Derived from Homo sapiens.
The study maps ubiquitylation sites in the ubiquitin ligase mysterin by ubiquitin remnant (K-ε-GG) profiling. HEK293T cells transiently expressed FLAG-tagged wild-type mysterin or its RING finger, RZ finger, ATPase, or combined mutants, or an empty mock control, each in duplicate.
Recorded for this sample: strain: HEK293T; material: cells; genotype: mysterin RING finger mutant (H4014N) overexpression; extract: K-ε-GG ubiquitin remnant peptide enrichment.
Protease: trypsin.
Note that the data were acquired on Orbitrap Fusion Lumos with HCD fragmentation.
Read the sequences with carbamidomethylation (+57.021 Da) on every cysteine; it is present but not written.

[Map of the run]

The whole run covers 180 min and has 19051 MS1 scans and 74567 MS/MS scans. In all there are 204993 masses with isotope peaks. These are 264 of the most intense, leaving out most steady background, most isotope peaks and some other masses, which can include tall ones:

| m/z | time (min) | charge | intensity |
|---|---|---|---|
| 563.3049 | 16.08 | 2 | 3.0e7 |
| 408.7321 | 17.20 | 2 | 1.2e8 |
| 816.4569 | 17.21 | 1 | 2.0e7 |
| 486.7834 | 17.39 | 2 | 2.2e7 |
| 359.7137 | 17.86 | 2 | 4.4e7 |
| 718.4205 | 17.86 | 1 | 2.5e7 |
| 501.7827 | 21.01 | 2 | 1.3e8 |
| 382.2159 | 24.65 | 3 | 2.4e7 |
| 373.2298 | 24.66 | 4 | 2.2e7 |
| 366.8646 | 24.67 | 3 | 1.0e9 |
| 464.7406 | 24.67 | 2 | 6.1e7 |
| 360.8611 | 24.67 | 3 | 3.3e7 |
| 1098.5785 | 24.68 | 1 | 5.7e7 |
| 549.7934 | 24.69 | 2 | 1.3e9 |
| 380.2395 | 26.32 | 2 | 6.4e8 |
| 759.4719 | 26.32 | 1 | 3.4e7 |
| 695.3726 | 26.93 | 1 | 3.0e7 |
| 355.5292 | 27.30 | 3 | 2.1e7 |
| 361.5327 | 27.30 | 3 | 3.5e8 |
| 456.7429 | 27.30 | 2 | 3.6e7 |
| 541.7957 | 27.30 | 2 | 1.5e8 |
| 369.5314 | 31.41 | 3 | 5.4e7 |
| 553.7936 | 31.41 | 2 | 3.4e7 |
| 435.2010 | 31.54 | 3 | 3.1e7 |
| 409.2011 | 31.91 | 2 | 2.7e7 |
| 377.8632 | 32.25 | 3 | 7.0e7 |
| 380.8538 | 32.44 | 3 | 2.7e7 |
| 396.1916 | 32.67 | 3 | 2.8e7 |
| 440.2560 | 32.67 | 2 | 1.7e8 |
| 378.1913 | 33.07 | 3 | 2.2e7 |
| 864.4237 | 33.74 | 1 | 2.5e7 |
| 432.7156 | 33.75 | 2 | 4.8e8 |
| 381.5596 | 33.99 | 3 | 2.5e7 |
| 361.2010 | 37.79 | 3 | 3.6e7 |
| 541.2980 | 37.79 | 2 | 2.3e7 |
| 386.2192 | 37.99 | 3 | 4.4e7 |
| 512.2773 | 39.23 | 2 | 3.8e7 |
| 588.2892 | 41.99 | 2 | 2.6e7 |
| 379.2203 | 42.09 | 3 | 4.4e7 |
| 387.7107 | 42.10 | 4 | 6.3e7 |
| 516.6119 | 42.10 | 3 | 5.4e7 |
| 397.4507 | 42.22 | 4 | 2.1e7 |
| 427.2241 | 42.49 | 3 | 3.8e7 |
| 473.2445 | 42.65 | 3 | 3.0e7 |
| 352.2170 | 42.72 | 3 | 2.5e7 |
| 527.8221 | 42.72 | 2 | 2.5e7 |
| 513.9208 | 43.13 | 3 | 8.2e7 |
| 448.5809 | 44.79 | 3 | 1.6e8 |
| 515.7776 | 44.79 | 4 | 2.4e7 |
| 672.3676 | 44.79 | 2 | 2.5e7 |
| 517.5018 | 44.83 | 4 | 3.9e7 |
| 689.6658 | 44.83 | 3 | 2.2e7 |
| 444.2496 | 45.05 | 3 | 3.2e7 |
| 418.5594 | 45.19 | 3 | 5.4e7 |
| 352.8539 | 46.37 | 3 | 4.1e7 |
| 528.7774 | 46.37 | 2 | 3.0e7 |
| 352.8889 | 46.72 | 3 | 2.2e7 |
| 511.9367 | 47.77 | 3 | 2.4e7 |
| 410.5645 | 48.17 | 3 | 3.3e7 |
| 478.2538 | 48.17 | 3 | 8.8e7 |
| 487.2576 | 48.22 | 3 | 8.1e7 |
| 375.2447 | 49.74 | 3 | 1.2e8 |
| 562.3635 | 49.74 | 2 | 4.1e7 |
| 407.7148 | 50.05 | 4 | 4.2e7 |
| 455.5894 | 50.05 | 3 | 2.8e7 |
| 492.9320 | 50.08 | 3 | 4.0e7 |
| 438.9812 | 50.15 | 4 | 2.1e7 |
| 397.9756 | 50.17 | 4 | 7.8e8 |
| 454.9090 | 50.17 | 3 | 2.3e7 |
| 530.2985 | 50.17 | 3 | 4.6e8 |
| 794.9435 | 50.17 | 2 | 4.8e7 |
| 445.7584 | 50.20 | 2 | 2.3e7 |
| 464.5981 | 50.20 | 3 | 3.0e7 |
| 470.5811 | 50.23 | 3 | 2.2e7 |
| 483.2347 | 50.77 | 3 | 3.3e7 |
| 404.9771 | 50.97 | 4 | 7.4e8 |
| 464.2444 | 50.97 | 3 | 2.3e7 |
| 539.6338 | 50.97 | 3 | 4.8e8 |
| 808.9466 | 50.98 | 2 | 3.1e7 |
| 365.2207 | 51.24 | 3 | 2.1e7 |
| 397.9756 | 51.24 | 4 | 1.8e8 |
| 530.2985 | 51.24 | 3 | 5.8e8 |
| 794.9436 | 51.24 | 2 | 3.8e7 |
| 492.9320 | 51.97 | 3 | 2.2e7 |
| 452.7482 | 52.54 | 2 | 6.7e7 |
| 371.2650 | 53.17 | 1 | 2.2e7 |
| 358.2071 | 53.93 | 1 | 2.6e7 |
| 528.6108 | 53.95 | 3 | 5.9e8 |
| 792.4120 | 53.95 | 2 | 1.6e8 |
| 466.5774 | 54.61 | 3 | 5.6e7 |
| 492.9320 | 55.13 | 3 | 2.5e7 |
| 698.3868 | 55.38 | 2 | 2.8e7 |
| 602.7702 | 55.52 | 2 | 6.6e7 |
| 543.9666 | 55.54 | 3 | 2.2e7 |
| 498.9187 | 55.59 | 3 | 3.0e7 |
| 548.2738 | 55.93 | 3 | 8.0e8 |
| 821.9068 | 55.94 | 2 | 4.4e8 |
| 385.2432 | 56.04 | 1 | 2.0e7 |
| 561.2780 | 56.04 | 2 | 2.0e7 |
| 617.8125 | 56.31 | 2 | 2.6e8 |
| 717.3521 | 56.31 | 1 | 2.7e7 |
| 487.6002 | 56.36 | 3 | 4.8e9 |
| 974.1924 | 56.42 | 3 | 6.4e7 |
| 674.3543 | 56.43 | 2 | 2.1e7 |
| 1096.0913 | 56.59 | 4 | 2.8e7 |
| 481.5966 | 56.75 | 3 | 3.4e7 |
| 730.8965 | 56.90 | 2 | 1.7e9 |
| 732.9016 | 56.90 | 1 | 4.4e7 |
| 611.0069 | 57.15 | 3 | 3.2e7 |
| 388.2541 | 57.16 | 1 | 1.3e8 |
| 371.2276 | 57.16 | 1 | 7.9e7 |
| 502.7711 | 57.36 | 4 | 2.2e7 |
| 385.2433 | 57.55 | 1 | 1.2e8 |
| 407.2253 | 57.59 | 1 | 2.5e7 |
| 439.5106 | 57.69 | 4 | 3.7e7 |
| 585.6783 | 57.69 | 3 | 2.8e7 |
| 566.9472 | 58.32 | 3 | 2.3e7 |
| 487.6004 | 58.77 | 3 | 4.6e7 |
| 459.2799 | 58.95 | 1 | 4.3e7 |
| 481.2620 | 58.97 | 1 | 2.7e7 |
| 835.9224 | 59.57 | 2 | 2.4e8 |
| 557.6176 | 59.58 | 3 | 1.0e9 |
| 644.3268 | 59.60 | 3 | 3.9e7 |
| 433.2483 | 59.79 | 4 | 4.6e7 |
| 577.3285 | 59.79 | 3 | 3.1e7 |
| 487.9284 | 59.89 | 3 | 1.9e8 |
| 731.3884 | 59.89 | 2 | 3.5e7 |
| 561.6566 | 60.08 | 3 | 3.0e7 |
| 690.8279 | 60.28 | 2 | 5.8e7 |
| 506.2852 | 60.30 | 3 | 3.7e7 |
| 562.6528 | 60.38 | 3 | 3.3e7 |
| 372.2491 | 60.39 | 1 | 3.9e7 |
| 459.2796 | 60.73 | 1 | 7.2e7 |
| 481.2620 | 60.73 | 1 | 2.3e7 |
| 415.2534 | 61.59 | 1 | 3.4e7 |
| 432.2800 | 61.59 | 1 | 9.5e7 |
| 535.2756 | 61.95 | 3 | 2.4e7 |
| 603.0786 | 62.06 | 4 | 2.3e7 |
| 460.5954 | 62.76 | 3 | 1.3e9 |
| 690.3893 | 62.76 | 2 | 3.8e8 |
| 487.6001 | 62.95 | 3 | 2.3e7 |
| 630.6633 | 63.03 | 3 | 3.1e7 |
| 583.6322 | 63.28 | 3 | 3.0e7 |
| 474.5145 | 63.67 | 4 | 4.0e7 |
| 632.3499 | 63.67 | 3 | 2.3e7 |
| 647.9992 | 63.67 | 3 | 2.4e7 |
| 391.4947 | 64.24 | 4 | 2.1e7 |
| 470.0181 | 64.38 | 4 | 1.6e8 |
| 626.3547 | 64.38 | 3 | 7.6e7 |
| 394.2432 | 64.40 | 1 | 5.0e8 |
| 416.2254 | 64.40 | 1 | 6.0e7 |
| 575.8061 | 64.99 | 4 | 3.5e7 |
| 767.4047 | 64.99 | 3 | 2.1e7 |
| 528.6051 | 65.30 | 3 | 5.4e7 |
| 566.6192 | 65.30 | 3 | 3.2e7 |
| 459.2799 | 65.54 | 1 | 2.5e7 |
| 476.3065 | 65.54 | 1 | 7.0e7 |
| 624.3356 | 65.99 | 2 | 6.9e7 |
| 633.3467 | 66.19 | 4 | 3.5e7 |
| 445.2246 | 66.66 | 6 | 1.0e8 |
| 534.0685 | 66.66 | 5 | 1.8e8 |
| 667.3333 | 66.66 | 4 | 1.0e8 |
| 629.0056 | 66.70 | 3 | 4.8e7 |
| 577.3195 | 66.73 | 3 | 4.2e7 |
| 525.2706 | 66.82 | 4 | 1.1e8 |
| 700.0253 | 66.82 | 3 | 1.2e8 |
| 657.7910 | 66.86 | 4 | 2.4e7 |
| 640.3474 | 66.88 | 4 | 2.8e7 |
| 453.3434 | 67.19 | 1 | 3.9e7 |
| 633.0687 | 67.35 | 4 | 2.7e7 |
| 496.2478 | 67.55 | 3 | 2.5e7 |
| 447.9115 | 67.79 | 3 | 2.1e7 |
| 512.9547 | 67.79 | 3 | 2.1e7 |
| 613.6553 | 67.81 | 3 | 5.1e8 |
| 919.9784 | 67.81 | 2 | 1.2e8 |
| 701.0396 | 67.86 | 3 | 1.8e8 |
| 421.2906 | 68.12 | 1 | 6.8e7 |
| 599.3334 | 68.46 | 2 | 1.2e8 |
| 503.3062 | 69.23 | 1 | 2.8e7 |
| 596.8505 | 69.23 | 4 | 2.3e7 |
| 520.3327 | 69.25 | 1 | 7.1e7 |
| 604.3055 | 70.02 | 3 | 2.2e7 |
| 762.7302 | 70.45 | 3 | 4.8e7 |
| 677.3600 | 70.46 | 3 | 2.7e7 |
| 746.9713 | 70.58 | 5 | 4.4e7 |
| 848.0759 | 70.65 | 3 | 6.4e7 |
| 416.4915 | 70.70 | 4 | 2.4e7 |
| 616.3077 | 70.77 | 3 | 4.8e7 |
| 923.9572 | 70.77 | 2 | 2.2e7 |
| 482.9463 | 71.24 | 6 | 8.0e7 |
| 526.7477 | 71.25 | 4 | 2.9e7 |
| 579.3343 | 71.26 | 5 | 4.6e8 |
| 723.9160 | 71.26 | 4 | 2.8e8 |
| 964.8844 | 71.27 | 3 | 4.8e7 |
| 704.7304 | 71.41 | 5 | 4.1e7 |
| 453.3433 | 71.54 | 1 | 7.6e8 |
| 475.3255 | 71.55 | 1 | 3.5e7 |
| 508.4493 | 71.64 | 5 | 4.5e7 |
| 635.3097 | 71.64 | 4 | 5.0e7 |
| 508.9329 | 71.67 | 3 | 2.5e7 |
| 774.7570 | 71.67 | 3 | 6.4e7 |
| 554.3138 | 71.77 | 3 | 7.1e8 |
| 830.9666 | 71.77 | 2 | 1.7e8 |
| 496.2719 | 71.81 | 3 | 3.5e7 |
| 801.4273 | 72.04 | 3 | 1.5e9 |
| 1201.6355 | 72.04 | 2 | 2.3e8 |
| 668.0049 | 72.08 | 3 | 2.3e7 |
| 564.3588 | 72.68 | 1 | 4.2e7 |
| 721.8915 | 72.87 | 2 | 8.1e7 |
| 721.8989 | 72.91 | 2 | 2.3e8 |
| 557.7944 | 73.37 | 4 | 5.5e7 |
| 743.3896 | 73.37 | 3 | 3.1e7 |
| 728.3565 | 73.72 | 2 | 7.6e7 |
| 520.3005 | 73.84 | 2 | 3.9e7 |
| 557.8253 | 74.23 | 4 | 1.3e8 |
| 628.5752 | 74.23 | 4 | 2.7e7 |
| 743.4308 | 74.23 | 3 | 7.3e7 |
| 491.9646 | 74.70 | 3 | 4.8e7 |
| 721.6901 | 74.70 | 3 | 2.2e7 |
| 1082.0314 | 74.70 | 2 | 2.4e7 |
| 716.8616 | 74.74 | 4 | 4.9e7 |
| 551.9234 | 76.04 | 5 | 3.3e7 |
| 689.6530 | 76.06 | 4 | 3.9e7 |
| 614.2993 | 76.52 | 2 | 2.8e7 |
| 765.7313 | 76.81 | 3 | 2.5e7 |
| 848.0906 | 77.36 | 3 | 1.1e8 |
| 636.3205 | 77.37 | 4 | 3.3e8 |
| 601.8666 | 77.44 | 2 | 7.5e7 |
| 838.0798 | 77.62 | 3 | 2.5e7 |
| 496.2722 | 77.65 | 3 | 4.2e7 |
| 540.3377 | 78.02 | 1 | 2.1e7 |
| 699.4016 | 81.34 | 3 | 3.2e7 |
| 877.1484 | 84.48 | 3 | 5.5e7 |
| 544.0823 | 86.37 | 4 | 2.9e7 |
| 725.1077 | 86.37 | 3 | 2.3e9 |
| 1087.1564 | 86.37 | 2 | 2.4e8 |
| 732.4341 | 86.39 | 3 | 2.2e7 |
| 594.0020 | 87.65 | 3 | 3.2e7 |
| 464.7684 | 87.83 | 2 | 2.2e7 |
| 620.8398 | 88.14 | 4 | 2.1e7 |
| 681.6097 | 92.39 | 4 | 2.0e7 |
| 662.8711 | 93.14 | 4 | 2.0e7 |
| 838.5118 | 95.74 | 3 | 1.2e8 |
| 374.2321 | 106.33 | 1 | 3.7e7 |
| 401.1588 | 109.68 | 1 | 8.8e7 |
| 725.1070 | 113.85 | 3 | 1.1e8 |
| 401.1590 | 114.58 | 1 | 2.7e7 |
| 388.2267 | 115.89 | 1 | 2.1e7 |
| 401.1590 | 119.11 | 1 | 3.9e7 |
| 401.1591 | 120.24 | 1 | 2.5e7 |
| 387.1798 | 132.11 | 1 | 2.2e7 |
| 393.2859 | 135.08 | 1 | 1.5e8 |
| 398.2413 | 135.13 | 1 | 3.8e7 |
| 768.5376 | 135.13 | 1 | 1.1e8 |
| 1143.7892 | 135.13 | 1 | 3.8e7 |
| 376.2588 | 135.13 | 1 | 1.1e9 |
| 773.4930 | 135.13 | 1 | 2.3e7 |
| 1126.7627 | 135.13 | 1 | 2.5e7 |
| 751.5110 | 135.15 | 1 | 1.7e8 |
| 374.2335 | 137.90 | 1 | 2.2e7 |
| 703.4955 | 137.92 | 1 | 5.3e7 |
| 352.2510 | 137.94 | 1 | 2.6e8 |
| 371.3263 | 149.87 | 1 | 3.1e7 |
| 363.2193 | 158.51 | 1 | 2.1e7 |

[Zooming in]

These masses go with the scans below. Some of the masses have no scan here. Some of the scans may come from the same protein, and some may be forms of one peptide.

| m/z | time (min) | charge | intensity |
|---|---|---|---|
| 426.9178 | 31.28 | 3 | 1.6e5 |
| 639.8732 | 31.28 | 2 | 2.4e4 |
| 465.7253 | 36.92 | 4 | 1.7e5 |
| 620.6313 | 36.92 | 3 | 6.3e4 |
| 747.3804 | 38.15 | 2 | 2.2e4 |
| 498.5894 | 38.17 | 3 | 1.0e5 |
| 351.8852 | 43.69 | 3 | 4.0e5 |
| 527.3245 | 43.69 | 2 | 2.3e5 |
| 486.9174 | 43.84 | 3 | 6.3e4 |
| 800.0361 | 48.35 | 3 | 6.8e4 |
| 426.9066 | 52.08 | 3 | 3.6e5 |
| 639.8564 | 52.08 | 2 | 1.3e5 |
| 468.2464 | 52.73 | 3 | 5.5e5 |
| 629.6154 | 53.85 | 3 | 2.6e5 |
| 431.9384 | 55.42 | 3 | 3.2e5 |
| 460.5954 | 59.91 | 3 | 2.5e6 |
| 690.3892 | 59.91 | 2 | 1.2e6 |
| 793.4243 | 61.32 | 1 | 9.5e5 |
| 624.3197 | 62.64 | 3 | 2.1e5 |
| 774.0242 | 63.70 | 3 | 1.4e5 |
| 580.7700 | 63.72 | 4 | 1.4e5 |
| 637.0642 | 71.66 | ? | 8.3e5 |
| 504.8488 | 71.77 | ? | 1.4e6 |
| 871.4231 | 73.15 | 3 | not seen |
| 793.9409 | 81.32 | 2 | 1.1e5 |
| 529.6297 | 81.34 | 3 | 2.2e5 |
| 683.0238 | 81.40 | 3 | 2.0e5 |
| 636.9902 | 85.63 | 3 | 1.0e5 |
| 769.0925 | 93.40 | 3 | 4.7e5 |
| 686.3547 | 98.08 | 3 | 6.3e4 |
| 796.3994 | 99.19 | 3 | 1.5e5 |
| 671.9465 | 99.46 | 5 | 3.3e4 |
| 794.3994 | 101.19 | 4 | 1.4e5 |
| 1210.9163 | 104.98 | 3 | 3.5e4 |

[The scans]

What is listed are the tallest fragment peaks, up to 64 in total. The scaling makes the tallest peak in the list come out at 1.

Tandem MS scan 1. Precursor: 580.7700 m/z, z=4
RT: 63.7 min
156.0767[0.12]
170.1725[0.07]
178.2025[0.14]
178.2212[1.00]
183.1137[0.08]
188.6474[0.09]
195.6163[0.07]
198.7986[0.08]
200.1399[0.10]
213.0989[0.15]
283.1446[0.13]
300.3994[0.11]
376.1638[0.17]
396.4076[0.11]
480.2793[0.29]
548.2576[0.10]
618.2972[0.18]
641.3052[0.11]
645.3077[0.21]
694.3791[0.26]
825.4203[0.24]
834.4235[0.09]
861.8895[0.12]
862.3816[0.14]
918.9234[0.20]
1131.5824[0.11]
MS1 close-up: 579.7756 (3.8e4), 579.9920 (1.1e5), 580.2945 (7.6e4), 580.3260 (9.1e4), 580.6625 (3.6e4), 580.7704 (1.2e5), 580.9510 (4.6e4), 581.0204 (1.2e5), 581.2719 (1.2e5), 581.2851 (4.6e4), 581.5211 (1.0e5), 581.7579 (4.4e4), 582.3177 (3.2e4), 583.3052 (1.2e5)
Candidate: QVCPLDNREWEFQK[GG]YGH (90%)
Annotation: 156.08 y1+; 213.10 y2+; 376.16 y3+; 618.30 y4+; 861.89 y12++; 548.26 b9-NH3++; 200.14 a2+

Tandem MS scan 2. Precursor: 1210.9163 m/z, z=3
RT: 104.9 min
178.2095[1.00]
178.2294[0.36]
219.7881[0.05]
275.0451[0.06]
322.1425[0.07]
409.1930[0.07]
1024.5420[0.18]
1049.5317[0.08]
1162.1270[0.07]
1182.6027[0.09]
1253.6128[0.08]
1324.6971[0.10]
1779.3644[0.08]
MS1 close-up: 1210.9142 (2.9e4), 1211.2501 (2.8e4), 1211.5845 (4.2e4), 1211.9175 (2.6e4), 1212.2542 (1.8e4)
Candidate: SFSYTGDSQAQELCLYLTK[GG]AASAPYFEVLEK (60%) / something unlisted (40%)
Annotation: 1024.54 y8+; 1182.60 y10+; 1324.70 y12+; 322.14 b3+

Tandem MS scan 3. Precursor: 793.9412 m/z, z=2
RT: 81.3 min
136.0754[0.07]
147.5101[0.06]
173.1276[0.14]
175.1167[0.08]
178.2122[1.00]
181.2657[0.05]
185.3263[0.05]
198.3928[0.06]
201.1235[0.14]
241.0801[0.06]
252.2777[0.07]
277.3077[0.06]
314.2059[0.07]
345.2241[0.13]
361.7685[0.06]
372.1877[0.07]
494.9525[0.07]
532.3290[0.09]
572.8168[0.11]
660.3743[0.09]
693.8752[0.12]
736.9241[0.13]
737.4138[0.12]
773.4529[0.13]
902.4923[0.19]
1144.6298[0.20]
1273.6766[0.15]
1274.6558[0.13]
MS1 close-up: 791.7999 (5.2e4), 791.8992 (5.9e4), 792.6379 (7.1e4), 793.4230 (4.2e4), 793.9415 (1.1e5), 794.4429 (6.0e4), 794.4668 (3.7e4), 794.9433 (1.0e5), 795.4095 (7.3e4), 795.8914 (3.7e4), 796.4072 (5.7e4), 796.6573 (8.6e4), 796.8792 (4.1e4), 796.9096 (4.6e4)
Candidate: SLLEK[GG]ELESVGIR (99%)
Annotation: 175.12 y1+; 345.22 y3+; 660.37 y6+; 773.45 y7+; 902.49 y8+; 1144.63 y9+; 572.82 y9++; 1273.68 y10+; 693.88 y11++; 201.12 b2+; 314.21 b3+; 173.13 a2+; 372.19 internal EK[GG]

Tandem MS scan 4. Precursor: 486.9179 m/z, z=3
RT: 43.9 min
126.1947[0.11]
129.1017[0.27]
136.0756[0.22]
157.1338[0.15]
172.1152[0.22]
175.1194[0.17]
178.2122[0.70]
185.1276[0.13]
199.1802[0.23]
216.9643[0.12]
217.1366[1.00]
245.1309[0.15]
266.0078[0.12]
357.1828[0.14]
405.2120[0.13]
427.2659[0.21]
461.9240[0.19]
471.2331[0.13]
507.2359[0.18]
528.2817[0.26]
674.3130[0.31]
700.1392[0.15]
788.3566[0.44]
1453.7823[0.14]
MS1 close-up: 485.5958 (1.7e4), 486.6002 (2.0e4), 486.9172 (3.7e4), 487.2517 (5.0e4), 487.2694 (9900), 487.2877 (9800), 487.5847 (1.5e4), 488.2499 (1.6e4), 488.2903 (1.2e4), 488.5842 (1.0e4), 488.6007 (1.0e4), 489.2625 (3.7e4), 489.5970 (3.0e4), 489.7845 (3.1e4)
Candidate: MIIAK[GG]NGPDTER (90%)
Annotation: 175.12 y1+; 405.21 y3+; 674.31 y6+; 788.36 y7+; 245.13 b2+; 507.24 y8-NH3++; 217.14 a2+; 157.13 internal IA-CO; 185.13 internal IA; 427.27 internal IAK[GG]

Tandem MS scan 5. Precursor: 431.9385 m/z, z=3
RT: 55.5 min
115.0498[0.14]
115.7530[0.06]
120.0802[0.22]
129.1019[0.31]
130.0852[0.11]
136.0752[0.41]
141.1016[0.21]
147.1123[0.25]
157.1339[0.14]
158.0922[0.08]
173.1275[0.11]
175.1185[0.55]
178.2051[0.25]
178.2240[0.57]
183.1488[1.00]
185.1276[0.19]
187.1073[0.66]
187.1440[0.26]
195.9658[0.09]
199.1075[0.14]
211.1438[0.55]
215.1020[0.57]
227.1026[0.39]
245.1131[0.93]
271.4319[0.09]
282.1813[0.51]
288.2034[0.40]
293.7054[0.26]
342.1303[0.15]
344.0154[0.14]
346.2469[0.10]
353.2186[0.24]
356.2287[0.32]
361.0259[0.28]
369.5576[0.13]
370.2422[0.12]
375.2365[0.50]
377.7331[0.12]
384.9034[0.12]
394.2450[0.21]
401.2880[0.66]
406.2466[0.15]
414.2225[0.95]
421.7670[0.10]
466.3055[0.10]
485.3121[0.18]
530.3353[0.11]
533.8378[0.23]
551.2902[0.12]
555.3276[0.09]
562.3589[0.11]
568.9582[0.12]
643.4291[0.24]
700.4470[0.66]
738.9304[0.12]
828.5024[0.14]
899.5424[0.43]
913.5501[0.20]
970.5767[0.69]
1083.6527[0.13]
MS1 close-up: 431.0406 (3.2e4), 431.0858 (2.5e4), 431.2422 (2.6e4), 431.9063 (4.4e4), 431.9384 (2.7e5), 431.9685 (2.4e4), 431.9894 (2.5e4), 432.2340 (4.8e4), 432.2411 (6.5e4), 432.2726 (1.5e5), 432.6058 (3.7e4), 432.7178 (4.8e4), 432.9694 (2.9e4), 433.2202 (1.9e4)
Candidate: LPLAAQGK[GG]LIR (99%)
Annotation: 175.12 y1+; 288.20 y2+; 401.29 y3+; 643.43 y4+; 700.45 y5+; 828.50 y6+; 899.54 y7+; 970.58 y8+; 1083.65 y9+; 394.25 y10+++; 211.14 b2+; 466.31 b5+; 158.09 y1-NH3+; 406.25 y6-NH3++; 183.15 a2+; 282.18 internal PLA; 353.22 internal PLAA

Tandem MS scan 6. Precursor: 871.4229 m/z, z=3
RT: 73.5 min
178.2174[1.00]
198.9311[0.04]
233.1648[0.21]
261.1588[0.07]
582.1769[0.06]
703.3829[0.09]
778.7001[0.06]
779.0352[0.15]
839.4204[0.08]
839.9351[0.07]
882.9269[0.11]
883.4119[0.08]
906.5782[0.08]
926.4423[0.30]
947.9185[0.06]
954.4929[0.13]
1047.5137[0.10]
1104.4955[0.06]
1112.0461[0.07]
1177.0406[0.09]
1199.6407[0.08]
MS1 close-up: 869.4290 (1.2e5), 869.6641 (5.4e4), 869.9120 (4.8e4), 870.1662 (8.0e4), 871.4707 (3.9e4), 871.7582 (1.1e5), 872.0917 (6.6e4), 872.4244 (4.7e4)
Candidate: FIEEK[GG]SSFEYGQVNHALAAAMR (90%)
Annotation: 703.38 y7+; 954.49 y9+; 839.42 y15++; 882.93 y16++; 926.44 y17++; 1112.05 y19++; 261.16 b2+; 1047.51 b17++; 233.16 a2+

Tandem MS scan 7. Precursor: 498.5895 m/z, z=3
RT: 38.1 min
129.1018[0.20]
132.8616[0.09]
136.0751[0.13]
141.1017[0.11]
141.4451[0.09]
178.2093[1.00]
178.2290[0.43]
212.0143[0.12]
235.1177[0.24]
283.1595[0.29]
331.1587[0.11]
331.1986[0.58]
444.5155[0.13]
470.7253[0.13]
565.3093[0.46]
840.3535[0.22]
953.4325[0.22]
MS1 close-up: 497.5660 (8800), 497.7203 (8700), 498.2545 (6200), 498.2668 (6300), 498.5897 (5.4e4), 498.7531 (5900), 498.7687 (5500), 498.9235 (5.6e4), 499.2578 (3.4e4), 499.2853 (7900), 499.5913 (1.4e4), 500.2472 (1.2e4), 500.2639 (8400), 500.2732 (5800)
Candidate: INAK[GG]LCDPHPSK (90%)
Annotation: 331.20 y3+; 565.31 y5+; 283.16 y5++; 840.35 y7+; 953.43 y8+; 129.10 y1-H2O+

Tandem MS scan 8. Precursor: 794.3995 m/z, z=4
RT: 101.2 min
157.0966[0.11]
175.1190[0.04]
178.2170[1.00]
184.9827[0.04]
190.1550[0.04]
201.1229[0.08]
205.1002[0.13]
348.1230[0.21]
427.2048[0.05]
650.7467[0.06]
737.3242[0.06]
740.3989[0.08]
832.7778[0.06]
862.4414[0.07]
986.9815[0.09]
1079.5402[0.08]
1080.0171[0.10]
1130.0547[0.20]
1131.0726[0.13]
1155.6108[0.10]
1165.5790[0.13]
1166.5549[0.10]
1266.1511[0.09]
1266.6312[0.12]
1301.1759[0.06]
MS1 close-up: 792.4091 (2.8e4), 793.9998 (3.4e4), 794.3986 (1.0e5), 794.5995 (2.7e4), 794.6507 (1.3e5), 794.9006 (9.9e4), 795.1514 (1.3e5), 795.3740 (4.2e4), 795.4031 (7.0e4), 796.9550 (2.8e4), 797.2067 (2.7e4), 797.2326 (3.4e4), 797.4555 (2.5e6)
Candidate: TMDILASLATSVDK[GG]GECLGGSTLSLLHDR (90%)
Annotation: 175.12 y1+; 427.20 y3+; 740.40 y6+; 1155.61 y11+; 1079.54 y19++; 1130.05 y20++; 1165.58 y21++; 348.12 b3+; 205.10 a2+

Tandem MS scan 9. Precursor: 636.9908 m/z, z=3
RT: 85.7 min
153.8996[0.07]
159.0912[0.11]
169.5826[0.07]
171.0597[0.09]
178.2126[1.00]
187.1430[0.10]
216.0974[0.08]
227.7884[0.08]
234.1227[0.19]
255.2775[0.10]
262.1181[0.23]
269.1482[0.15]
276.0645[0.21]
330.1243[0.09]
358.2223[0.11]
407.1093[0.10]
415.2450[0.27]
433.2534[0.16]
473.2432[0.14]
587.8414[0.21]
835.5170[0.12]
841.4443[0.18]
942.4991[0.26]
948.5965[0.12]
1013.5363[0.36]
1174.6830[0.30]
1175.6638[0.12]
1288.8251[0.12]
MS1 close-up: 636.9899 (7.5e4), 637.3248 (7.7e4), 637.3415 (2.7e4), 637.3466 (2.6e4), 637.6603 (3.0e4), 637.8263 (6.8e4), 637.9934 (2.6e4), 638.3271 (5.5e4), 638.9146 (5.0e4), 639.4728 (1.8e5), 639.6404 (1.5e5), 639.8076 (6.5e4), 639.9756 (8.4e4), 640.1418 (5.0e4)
Candidate: DCMLTNPELLK[GG]VFSK (65%) / DCMLTNPELLKVFSK[GG] (25%)
Annotation, assuming the first: 835.52 y6+; 948.60 y7+; 1174.68 y9+; 587.84 y9++; 276.06 b2+; 407.11 b3+

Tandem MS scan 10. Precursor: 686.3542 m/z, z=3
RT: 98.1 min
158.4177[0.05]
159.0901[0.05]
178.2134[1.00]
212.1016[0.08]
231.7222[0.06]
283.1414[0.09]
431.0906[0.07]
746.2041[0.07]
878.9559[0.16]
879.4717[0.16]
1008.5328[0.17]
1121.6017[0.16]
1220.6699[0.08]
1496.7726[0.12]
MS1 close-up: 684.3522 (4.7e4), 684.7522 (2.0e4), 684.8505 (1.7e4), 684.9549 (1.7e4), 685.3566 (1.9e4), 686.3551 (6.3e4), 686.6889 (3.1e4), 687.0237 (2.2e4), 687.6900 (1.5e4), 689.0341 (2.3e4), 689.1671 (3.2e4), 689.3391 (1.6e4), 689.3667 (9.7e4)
Candidate: AASAPYFEVLEK[GG]WIYR (90%)
Annotation: 879.47 y5+; 1008.53 y6+; 1121.60 y7+; 1220.67 y8+; 1496.77 y10+; 878.96 y12++; 212.10 b3-H2O+; 283.14 b4-H2O+; 159.09 imm(W)

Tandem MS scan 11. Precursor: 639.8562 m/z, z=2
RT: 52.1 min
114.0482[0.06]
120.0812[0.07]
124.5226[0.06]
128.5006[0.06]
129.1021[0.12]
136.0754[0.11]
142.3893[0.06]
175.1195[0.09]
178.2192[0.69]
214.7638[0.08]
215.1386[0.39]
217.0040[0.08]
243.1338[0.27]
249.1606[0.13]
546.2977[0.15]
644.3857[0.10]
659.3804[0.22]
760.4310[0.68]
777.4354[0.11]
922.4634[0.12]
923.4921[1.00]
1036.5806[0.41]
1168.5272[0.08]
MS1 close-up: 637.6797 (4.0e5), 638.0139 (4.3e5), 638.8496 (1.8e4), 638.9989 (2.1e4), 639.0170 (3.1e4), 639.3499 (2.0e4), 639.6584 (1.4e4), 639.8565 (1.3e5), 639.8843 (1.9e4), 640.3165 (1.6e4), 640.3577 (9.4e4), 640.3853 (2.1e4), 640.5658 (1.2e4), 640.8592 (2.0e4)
Candidate: EIIYTLK[GG]ER (99%)
Annotation: 175.12 y1+; 546.30 y3+; 659.38 y4+; 760.43 y5+; 923.49 y6+; 1036.58 y7+; 243.13 b2+; 215.14 a2+; 136.08 imm(Y)

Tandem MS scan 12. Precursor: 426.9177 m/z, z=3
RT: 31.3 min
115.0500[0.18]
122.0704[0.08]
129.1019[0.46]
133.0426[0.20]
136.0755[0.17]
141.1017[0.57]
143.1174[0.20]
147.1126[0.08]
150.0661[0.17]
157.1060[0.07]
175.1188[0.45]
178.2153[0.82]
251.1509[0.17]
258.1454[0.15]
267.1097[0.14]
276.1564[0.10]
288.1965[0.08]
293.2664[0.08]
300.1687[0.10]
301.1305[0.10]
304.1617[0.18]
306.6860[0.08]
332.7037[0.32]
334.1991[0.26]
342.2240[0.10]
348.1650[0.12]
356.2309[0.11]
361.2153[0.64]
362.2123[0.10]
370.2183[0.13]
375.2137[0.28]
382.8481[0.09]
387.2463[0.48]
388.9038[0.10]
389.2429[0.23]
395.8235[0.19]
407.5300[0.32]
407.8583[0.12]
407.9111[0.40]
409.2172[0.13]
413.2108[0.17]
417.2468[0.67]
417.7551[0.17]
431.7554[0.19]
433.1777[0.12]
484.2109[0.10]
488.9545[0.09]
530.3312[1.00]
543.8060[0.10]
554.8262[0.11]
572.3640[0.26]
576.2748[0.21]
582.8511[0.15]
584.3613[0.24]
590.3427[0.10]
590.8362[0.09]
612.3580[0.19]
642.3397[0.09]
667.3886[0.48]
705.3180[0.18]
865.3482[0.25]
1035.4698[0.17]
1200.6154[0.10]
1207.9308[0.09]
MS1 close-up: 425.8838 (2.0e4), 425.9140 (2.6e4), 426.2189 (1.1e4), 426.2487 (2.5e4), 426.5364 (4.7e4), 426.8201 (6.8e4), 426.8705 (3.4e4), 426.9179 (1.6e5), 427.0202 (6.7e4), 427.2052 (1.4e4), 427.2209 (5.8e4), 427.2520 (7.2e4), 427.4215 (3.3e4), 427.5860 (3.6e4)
Candidate: RAAAK[GG]HLIER (99%)
Annotation: 175.12 y1+; 304.16 y2+; 417.25 y3+; 530.33 y4+; 667.39 y5+; 334.20 y5++; 370.22 b4+; 612.36 b5+; 306.69 b5++; 375.21 b6++; 431.76 b7++; 543.81 b9-H2O++; 342.22 a4+; 584.36 a5+

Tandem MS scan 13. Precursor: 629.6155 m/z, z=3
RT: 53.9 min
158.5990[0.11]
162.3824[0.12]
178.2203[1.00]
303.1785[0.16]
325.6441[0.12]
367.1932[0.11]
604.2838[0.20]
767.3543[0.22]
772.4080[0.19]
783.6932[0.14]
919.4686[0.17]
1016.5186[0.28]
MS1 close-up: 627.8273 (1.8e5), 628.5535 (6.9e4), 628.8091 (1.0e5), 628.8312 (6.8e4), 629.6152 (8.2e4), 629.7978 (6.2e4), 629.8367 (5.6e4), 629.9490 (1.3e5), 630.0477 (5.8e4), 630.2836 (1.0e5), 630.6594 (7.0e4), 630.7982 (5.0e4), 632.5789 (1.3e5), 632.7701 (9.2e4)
Candidate: IQEDYNDK[GG]YWDQR (90%)
Annotation: 303.18 y2+; 604.28 y4+; 767.35 y5+

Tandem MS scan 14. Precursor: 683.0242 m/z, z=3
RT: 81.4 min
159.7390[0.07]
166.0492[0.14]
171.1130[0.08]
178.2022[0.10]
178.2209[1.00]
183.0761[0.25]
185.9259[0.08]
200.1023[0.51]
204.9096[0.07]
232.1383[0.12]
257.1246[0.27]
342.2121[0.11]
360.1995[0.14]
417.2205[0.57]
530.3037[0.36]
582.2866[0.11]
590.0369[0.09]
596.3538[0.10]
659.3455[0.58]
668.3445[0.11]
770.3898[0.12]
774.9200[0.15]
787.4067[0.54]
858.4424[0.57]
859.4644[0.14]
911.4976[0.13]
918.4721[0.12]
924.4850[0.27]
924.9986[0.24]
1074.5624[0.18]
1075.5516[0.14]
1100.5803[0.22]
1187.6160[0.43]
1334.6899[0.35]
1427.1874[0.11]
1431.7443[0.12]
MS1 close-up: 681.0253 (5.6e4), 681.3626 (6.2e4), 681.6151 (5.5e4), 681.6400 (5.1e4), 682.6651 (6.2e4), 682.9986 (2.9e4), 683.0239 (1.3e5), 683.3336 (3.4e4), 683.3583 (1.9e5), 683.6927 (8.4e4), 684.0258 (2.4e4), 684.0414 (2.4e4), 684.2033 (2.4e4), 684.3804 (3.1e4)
Candidate: AQGLETLFSK[GG]AQELGGAGR (99%)
Annotation: 232.14 y2+; 360.20 y4+; 417.22 y5+; 530.30 y6+; 659.35 y7+; 787.41 y8+; 858.44 y9+; 1100.58 y10+; 1187.62 y11+; 1334.69 y12+; 924.49 y17++; 200.10 b2+; 257.12 b3+; 183.08 b2-NH3+; 582.29 b6-H2O+; 171.11 internal GL

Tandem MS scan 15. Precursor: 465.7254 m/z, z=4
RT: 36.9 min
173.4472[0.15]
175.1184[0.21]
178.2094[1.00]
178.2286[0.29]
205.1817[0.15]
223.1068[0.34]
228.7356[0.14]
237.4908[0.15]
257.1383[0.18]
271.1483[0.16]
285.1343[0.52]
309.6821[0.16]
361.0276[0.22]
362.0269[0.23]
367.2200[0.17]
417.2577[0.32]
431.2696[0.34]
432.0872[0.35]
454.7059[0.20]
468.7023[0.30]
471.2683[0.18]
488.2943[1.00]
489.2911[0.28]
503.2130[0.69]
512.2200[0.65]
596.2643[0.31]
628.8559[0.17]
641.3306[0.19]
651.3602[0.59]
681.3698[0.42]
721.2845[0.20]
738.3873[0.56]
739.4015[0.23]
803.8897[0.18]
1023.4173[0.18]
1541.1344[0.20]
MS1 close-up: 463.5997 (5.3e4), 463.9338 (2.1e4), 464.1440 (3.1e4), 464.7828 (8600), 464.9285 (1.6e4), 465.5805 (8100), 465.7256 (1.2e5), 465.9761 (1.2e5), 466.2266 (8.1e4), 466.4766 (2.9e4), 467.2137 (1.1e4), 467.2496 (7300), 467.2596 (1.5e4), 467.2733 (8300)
Candidate: FHAQHEGESVSYAK[GG]R (99%)
Annotation: 175.12 y1+; 417.26 y2+; 488.29 y3+; 651.36 y4+; 738.39 y5+; 285.13 b2+; 468.70 b8++; 1023.42 b9+; 512.22 b9++; 471.27 y3-NH3+; 503.21 b9-H2O++; 596.26 b11-H2O++; 257.14 a2+

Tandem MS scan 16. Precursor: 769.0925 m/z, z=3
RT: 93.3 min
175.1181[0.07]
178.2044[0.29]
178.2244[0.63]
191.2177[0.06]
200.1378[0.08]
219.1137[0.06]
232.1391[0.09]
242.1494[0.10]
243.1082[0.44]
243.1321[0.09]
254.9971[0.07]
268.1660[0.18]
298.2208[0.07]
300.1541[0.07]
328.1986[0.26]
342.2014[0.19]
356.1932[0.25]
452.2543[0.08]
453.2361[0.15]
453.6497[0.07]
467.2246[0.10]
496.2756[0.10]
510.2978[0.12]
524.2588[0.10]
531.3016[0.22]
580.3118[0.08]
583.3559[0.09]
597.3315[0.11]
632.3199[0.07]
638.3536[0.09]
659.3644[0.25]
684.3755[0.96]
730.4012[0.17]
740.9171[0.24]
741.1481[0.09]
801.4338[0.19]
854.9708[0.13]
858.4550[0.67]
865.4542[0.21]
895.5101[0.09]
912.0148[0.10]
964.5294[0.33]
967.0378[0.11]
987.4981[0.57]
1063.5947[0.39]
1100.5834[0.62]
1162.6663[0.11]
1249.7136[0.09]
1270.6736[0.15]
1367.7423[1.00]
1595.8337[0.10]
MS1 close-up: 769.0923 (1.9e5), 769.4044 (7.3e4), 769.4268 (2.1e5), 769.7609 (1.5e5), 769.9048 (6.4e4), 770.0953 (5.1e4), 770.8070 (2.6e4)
Candidate: GANIQLLDLPGIIEGAAQGK[GG]GR (99%)
Annotation: 175.12 y1+; 232.14 y2+; 531.30 y4+; 659.36 y5+; 730.40 y6+; 801.43 y7+; 858.46 y8+; 987.50 y9+; 1100.58 y10+; 1270.67 y12+; 1367.74 y13+; 684.38 y13++; 740.92 y14++; 1595.83 y15+; 854.97 y16++; 243.11 b3+; 356.19 b4+; 597.33 b6+; 967.04 y18-NH3++; 467.22 b5-NH3+; 580.31 b6-NH3+; 328.20 a4+; 242.15 internal IQ; 243.13 internal IE; 268.17 internal LPG; 300.15 internal IEG; 342.20 internal LLD
Likely also present: GSSGSVVVDLLYWR [z=2] - 524.26 y3+; 865.45 y6+; 964.53 y7+; 1063.59 y8+; 1162.67 y9+

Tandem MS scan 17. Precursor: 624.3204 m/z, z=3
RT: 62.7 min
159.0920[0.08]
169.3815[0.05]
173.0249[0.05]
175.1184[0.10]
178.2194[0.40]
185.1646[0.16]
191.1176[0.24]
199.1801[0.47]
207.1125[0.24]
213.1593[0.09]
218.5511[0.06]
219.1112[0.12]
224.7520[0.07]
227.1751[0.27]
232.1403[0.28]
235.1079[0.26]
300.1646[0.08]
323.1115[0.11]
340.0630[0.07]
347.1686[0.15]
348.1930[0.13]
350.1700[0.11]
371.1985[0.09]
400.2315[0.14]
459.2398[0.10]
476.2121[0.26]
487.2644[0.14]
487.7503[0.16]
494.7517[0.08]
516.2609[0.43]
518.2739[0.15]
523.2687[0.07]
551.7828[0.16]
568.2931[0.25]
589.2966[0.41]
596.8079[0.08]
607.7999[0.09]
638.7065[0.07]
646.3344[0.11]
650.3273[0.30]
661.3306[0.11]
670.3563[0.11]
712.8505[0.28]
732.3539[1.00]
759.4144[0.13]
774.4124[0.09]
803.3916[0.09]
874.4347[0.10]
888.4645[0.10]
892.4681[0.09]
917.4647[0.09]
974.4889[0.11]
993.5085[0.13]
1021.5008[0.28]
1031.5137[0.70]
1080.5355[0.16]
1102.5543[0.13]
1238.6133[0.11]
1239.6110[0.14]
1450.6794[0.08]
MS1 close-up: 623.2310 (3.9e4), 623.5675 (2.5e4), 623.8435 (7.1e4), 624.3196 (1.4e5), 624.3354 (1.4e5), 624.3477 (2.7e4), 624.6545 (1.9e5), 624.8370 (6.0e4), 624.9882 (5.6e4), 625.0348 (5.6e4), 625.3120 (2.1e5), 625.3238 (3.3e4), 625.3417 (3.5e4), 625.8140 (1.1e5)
Candidate: YALVWGTSTK[GG]YSPQR (99%)
Annotation: 175.12 y1+; 400.23 y3+; 487.26 y4+; 650.33 y5+; 892.47 y6+; 993.51 y7+; 1080.54 y8+; 1238.61 y10+; 712.85 y11++; 235.11 b2+; 348.19 b3+; 207.11 a2+; 476.21 internal YSPQ; 159.09 imm(W); 1239.61 y10+ M+1

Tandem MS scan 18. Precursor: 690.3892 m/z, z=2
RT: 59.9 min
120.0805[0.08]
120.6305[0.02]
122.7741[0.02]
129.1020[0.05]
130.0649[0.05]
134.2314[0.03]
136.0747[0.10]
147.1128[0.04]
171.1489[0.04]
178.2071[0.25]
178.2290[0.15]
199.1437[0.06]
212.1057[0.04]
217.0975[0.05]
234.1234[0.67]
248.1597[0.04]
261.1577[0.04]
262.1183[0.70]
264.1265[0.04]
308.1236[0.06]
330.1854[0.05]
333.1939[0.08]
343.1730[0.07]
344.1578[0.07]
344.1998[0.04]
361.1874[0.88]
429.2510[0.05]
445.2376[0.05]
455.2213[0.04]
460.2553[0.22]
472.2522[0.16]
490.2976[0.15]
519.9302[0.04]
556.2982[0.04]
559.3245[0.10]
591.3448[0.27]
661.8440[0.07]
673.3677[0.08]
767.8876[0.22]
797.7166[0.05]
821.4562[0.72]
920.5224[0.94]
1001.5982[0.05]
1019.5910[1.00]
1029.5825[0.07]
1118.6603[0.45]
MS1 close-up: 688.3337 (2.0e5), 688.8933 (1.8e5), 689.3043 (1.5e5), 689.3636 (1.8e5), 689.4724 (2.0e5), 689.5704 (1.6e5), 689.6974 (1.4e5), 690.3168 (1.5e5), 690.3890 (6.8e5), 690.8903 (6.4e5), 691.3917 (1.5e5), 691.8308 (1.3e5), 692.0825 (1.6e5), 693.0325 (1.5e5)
Candidate: NFVVVMVTK[GG]TK (99%)
Annotation: 147.11 y1+; 248.16 y2+; 490.30 y3+; 591.34 y4+; 821.46 y6+; 920.52 y7+; 1019.59 y8+; 1118.66 y9+; 262.12 b2+; 361.19 b3+; 460.26 b4+; 559.32 b5+; 129.10 y1-H2O+; 343.17 b3-H2O+; 344.16 b3-NH3+; 234.12 a2+; 333.19 a3+; 171.15 internal VV-CO; 199.14 internal VV; 330.19 internal VVM; 429.25 internal VVVM; 445.24 internal TK[GG]T; 120.08 imm(F)

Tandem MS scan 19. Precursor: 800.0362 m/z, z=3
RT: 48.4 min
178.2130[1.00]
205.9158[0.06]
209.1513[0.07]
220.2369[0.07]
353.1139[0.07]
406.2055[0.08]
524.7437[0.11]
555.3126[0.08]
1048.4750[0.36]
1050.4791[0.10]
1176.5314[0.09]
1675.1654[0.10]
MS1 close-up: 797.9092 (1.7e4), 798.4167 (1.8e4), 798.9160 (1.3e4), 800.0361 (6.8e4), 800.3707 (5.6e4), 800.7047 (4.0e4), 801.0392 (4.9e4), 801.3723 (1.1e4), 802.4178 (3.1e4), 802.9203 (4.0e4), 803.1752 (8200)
Candidate: GASSAYLENSK[GG]GAPNNSCSEIK (60%) / something unlisted (40%)
Annotation: 1048.48 y9+; 524.74 y9++; 1176.53 y11+

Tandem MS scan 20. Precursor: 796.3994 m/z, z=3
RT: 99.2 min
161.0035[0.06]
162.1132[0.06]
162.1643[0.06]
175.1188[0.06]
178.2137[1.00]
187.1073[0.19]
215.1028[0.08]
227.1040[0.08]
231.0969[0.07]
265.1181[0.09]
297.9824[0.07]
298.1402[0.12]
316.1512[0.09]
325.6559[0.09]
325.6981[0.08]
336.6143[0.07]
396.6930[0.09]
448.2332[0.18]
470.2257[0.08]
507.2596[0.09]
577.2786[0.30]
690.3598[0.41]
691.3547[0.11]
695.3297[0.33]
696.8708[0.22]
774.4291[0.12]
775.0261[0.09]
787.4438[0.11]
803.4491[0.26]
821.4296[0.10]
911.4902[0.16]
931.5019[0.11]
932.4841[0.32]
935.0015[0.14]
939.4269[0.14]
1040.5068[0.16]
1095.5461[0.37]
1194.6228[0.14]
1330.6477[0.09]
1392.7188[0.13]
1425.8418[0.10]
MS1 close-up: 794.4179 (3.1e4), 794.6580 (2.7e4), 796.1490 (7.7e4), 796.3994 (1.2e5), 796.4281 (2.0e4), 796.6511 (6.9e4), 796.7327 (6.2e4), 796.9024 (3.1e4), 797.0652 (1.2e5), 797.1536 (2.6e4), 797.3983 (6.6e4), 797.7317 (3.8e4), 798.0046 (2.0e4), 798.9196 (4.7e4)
Candidate: DVTYLTEEK[GG]VYEILELCR (99%)
Annotation: 175.12 y1+; 448.23 y3+; 577.28 y4+; 690.36 y5+; 803.45 y6+; 932.48 y7+; 1095.55 y8+; 1194.62 y9+; 691.35 y15+++; 215.10 b2+; 316.15 b3+; 298.14 b3-H2O+; 187.11 a2+

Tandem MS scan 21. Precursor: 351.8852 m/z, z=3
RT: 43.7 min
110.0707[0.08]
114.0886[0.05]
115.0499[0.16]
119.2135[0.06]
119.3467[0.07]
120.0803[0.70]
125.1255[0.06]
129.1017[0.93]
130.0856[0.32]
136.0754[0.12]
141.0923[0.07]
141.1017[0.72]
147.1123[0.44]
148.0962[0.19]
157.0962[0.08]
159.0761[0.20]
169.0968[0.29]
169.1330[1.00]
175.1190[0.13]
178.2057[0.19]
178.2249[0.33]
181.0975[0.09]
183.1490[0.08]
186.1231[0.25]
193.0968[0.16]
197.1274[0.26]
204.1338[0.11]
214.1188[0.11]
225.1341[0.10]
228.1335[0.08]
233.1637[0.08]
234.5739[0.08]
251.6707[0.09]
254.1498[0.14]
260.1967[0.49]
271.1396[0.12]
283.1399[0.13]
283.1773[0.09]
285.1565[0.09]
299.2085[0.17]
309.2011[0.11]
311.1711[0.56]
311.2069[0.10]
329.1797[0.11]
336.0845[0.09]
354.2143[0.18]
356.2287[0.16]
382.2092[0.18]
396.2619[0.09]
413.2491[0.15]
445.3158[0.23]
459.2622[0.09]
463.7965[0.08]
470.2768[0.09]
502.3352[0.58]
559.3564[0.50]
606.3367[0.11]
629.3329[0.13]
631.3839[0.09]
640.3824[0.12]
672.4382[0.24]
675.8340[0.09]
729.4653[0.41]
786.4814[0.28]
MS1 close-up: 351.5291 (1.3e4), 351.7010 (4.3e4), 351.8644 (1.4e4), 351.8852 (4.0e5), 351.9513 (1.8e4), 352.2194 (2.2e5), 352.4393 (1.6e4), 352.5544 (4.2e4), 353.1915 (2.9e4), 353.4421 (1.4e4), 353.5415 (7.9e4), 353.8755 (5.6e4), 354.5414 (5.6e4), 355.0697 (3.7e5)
Candidate: APVGGLGK[GG]LK (99%)
Annotation: 147.11 y1+; 260.20 y2+; 502.34 y3+; 251.67 y3++; 559.36 y4+; 672.44 y5+; 729.47 y6+; 786.48 y7+; 169.10 b2+; 382.21 b5+; 129.10 y1-H2O+; 130.09 y1-NH3+; 141.10 a2+; 354.21 a5+; 214.12 internal VGG; 228.13 internal GGL; 254.15 internal PVG; 285.16 internal GGLG; 311.17 internal PVGG; 413.25 internal LGK[GG]

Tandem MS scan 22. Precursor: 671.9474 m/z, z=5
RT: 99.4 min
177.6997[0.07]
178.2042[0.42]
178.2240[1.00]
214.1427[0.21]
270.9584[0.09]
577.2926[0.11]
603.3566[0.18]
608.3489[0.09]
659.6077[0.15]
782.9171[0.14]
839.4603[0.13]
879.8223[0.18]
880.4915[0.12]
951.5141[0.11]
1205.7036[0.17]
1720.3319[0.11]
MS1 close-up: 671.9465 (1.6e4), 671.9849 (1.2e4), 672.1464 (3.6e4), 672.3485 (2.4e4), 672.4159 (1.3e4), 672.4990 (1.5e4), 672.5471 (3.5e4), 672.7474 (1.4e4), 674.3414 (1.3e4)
Candidate: MSTANTDPFKDDLK[GG]IDLMPHDLITQLLR (30%) / MSTANTDPFK[GG]DDLKIDLMPHDLITQLLR (25%) / something unlisted (45%)
Annotation, assuming the first: 1205.70 y10+; 603.36 y10++; 782.92 y13++; 839.46 y14++

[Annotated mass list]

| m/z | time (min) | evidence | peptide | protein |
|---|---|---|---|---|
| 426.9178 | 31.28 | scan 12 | RAAAK[GG]HLIER | UBE3A |
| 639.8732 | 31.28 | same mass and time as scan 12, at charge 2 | RAAAK[GG]HLIER | UBE3A |
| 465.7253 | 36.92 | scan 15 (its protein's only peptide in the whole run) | FHAQHEGESVSYAK[GG]R | NCOA2 (rests on one peptide) |
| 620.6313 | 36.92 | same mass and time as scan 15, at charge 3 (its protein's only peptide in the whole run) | FHAQHEGESVSYAK[GG]R | NCOA2 (rests on one peptide) |
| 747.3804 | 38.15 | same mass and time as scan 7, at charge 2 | INAK[GG]LCDPHPSK | UBE3A |
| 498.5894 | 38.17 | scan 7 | INAK[GG]LCDPHPSK | UBE3A |
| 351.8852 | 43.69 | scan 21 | APVGGLGK[GG]LK | UBE3A |
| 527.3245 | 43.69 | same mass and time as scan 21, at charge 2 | APVGGLGK[GG]LK | UBE3A |
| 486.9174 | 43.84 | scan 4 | MIIAK[GG]NGPDTER | UBE3A |
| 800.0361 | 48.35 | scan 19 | GASSAYLENSK[GG]GAPNNSCSEIK (uncertain) | UBE3A, if the peptide is right |
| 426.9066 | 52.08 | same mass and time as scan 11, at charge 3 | EIIYTLK[GG]ER | TUBGCP2 |
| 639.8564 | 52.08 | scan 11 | EIIYTLK[GG]ER | TUBGCP2 |
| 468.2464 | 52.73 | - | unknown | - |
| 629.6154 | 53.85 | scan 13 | IQEDYNDK[GG]YWDQR | TUBGCP2 |
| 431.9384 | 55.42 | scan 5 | LPLAAQGK[GG]LIR | UBE3A |
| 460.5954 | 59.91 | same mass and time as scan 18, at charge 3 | NFVVVMVTK[GG]TK | RAD23A |
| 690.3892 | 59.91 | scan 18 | NFVVVMVTK[GG]TK | RAD23A |
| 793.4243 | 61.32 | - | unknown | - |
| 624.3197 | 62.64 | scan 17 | YALVWGTSTK[GG]YSPQR | DRG2 |
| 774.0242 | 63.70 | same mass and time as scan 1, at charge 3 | QVCPLDNREWEFQK[GG]YGH | RBX1 |
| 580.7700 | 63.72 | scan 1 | QVCPLDNREWEFQK[GG]YGH | RBX1 |
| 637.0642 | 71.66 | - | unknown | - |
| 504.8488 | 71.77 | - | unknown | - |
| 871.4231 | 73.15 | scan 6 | FIEEK[GG]SSFEYGQVNHALAAAMR | TUBGCP2 |
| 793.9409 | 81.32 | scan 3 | SLLEK[GG]ELESVGIR | DRG2 |
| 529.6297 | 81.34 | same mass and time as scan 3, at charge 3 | SLLEK[GG]ELESVGIR | DRG2 |
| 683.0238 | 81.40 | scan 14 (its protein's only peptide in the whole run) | AQGLETLFSK[GG]AQELGGAGR | ZSWIM9 (rests on one peptide) |
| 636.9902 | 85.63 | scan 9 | DCMLTNPELLK[GG]VFSK (site uncertain) | TUBGCP2 |
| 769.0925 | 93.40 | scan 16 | GANIQLLDLPGIIEGAAQGK[GG]GR | DRG2 |
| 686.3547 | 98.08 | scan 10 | AASAPYFEVLEK[GG]WIYR | TUBGCP2 |
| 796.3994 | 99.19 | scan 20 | DVTYLTEEK[GG]VYEILELCR | UBE3A |
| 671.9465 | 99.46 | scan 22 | MSTANTDPFKDDLK[GG]IDLMPHDLITQLLR (only a guess) | TUBGCP2, if the peptide is right |
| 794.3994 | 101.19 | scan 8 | TMDILASLATSVDK[GG]GECLGGSTLSLLHDR | TUBGCP2 |
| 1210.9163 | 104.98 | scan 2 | SFSYTGDSQAQELCLYLTK[GG]AASAPYFEVLEK (uncertain) | TUBGCP2, if the peptide is right |

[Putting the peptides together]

- Scans 3, 16 and 17: 3 peptides of Developmentally-regulated GTP-binding protein 2 (DRG2, P55039). These scans cover residues 108-129, 157-169 and 332-346 of its 364 residues.
- Scans 4, 5, 7, 12, 20 and 21: 6 peptides of Ubiquitin-protein ligase E3A (UBE3A, Q05086). These scans cover residues 26-35, 78-89, 124-141, 316-326 and 815-836 of its 875 residues. Scan 19 may belong here too.
- Scans 6, 8, 9, 10, 11 and 13: 6 peptides of Gamma-tubulin complex component 2 (TUBGCP2, Q9BSJ2). These scans cover residues 276-297, 334-362, 382-397, 419-431, 474-482 and 736-750 of its 902 residues. Scans 2 and 22 may belong here too.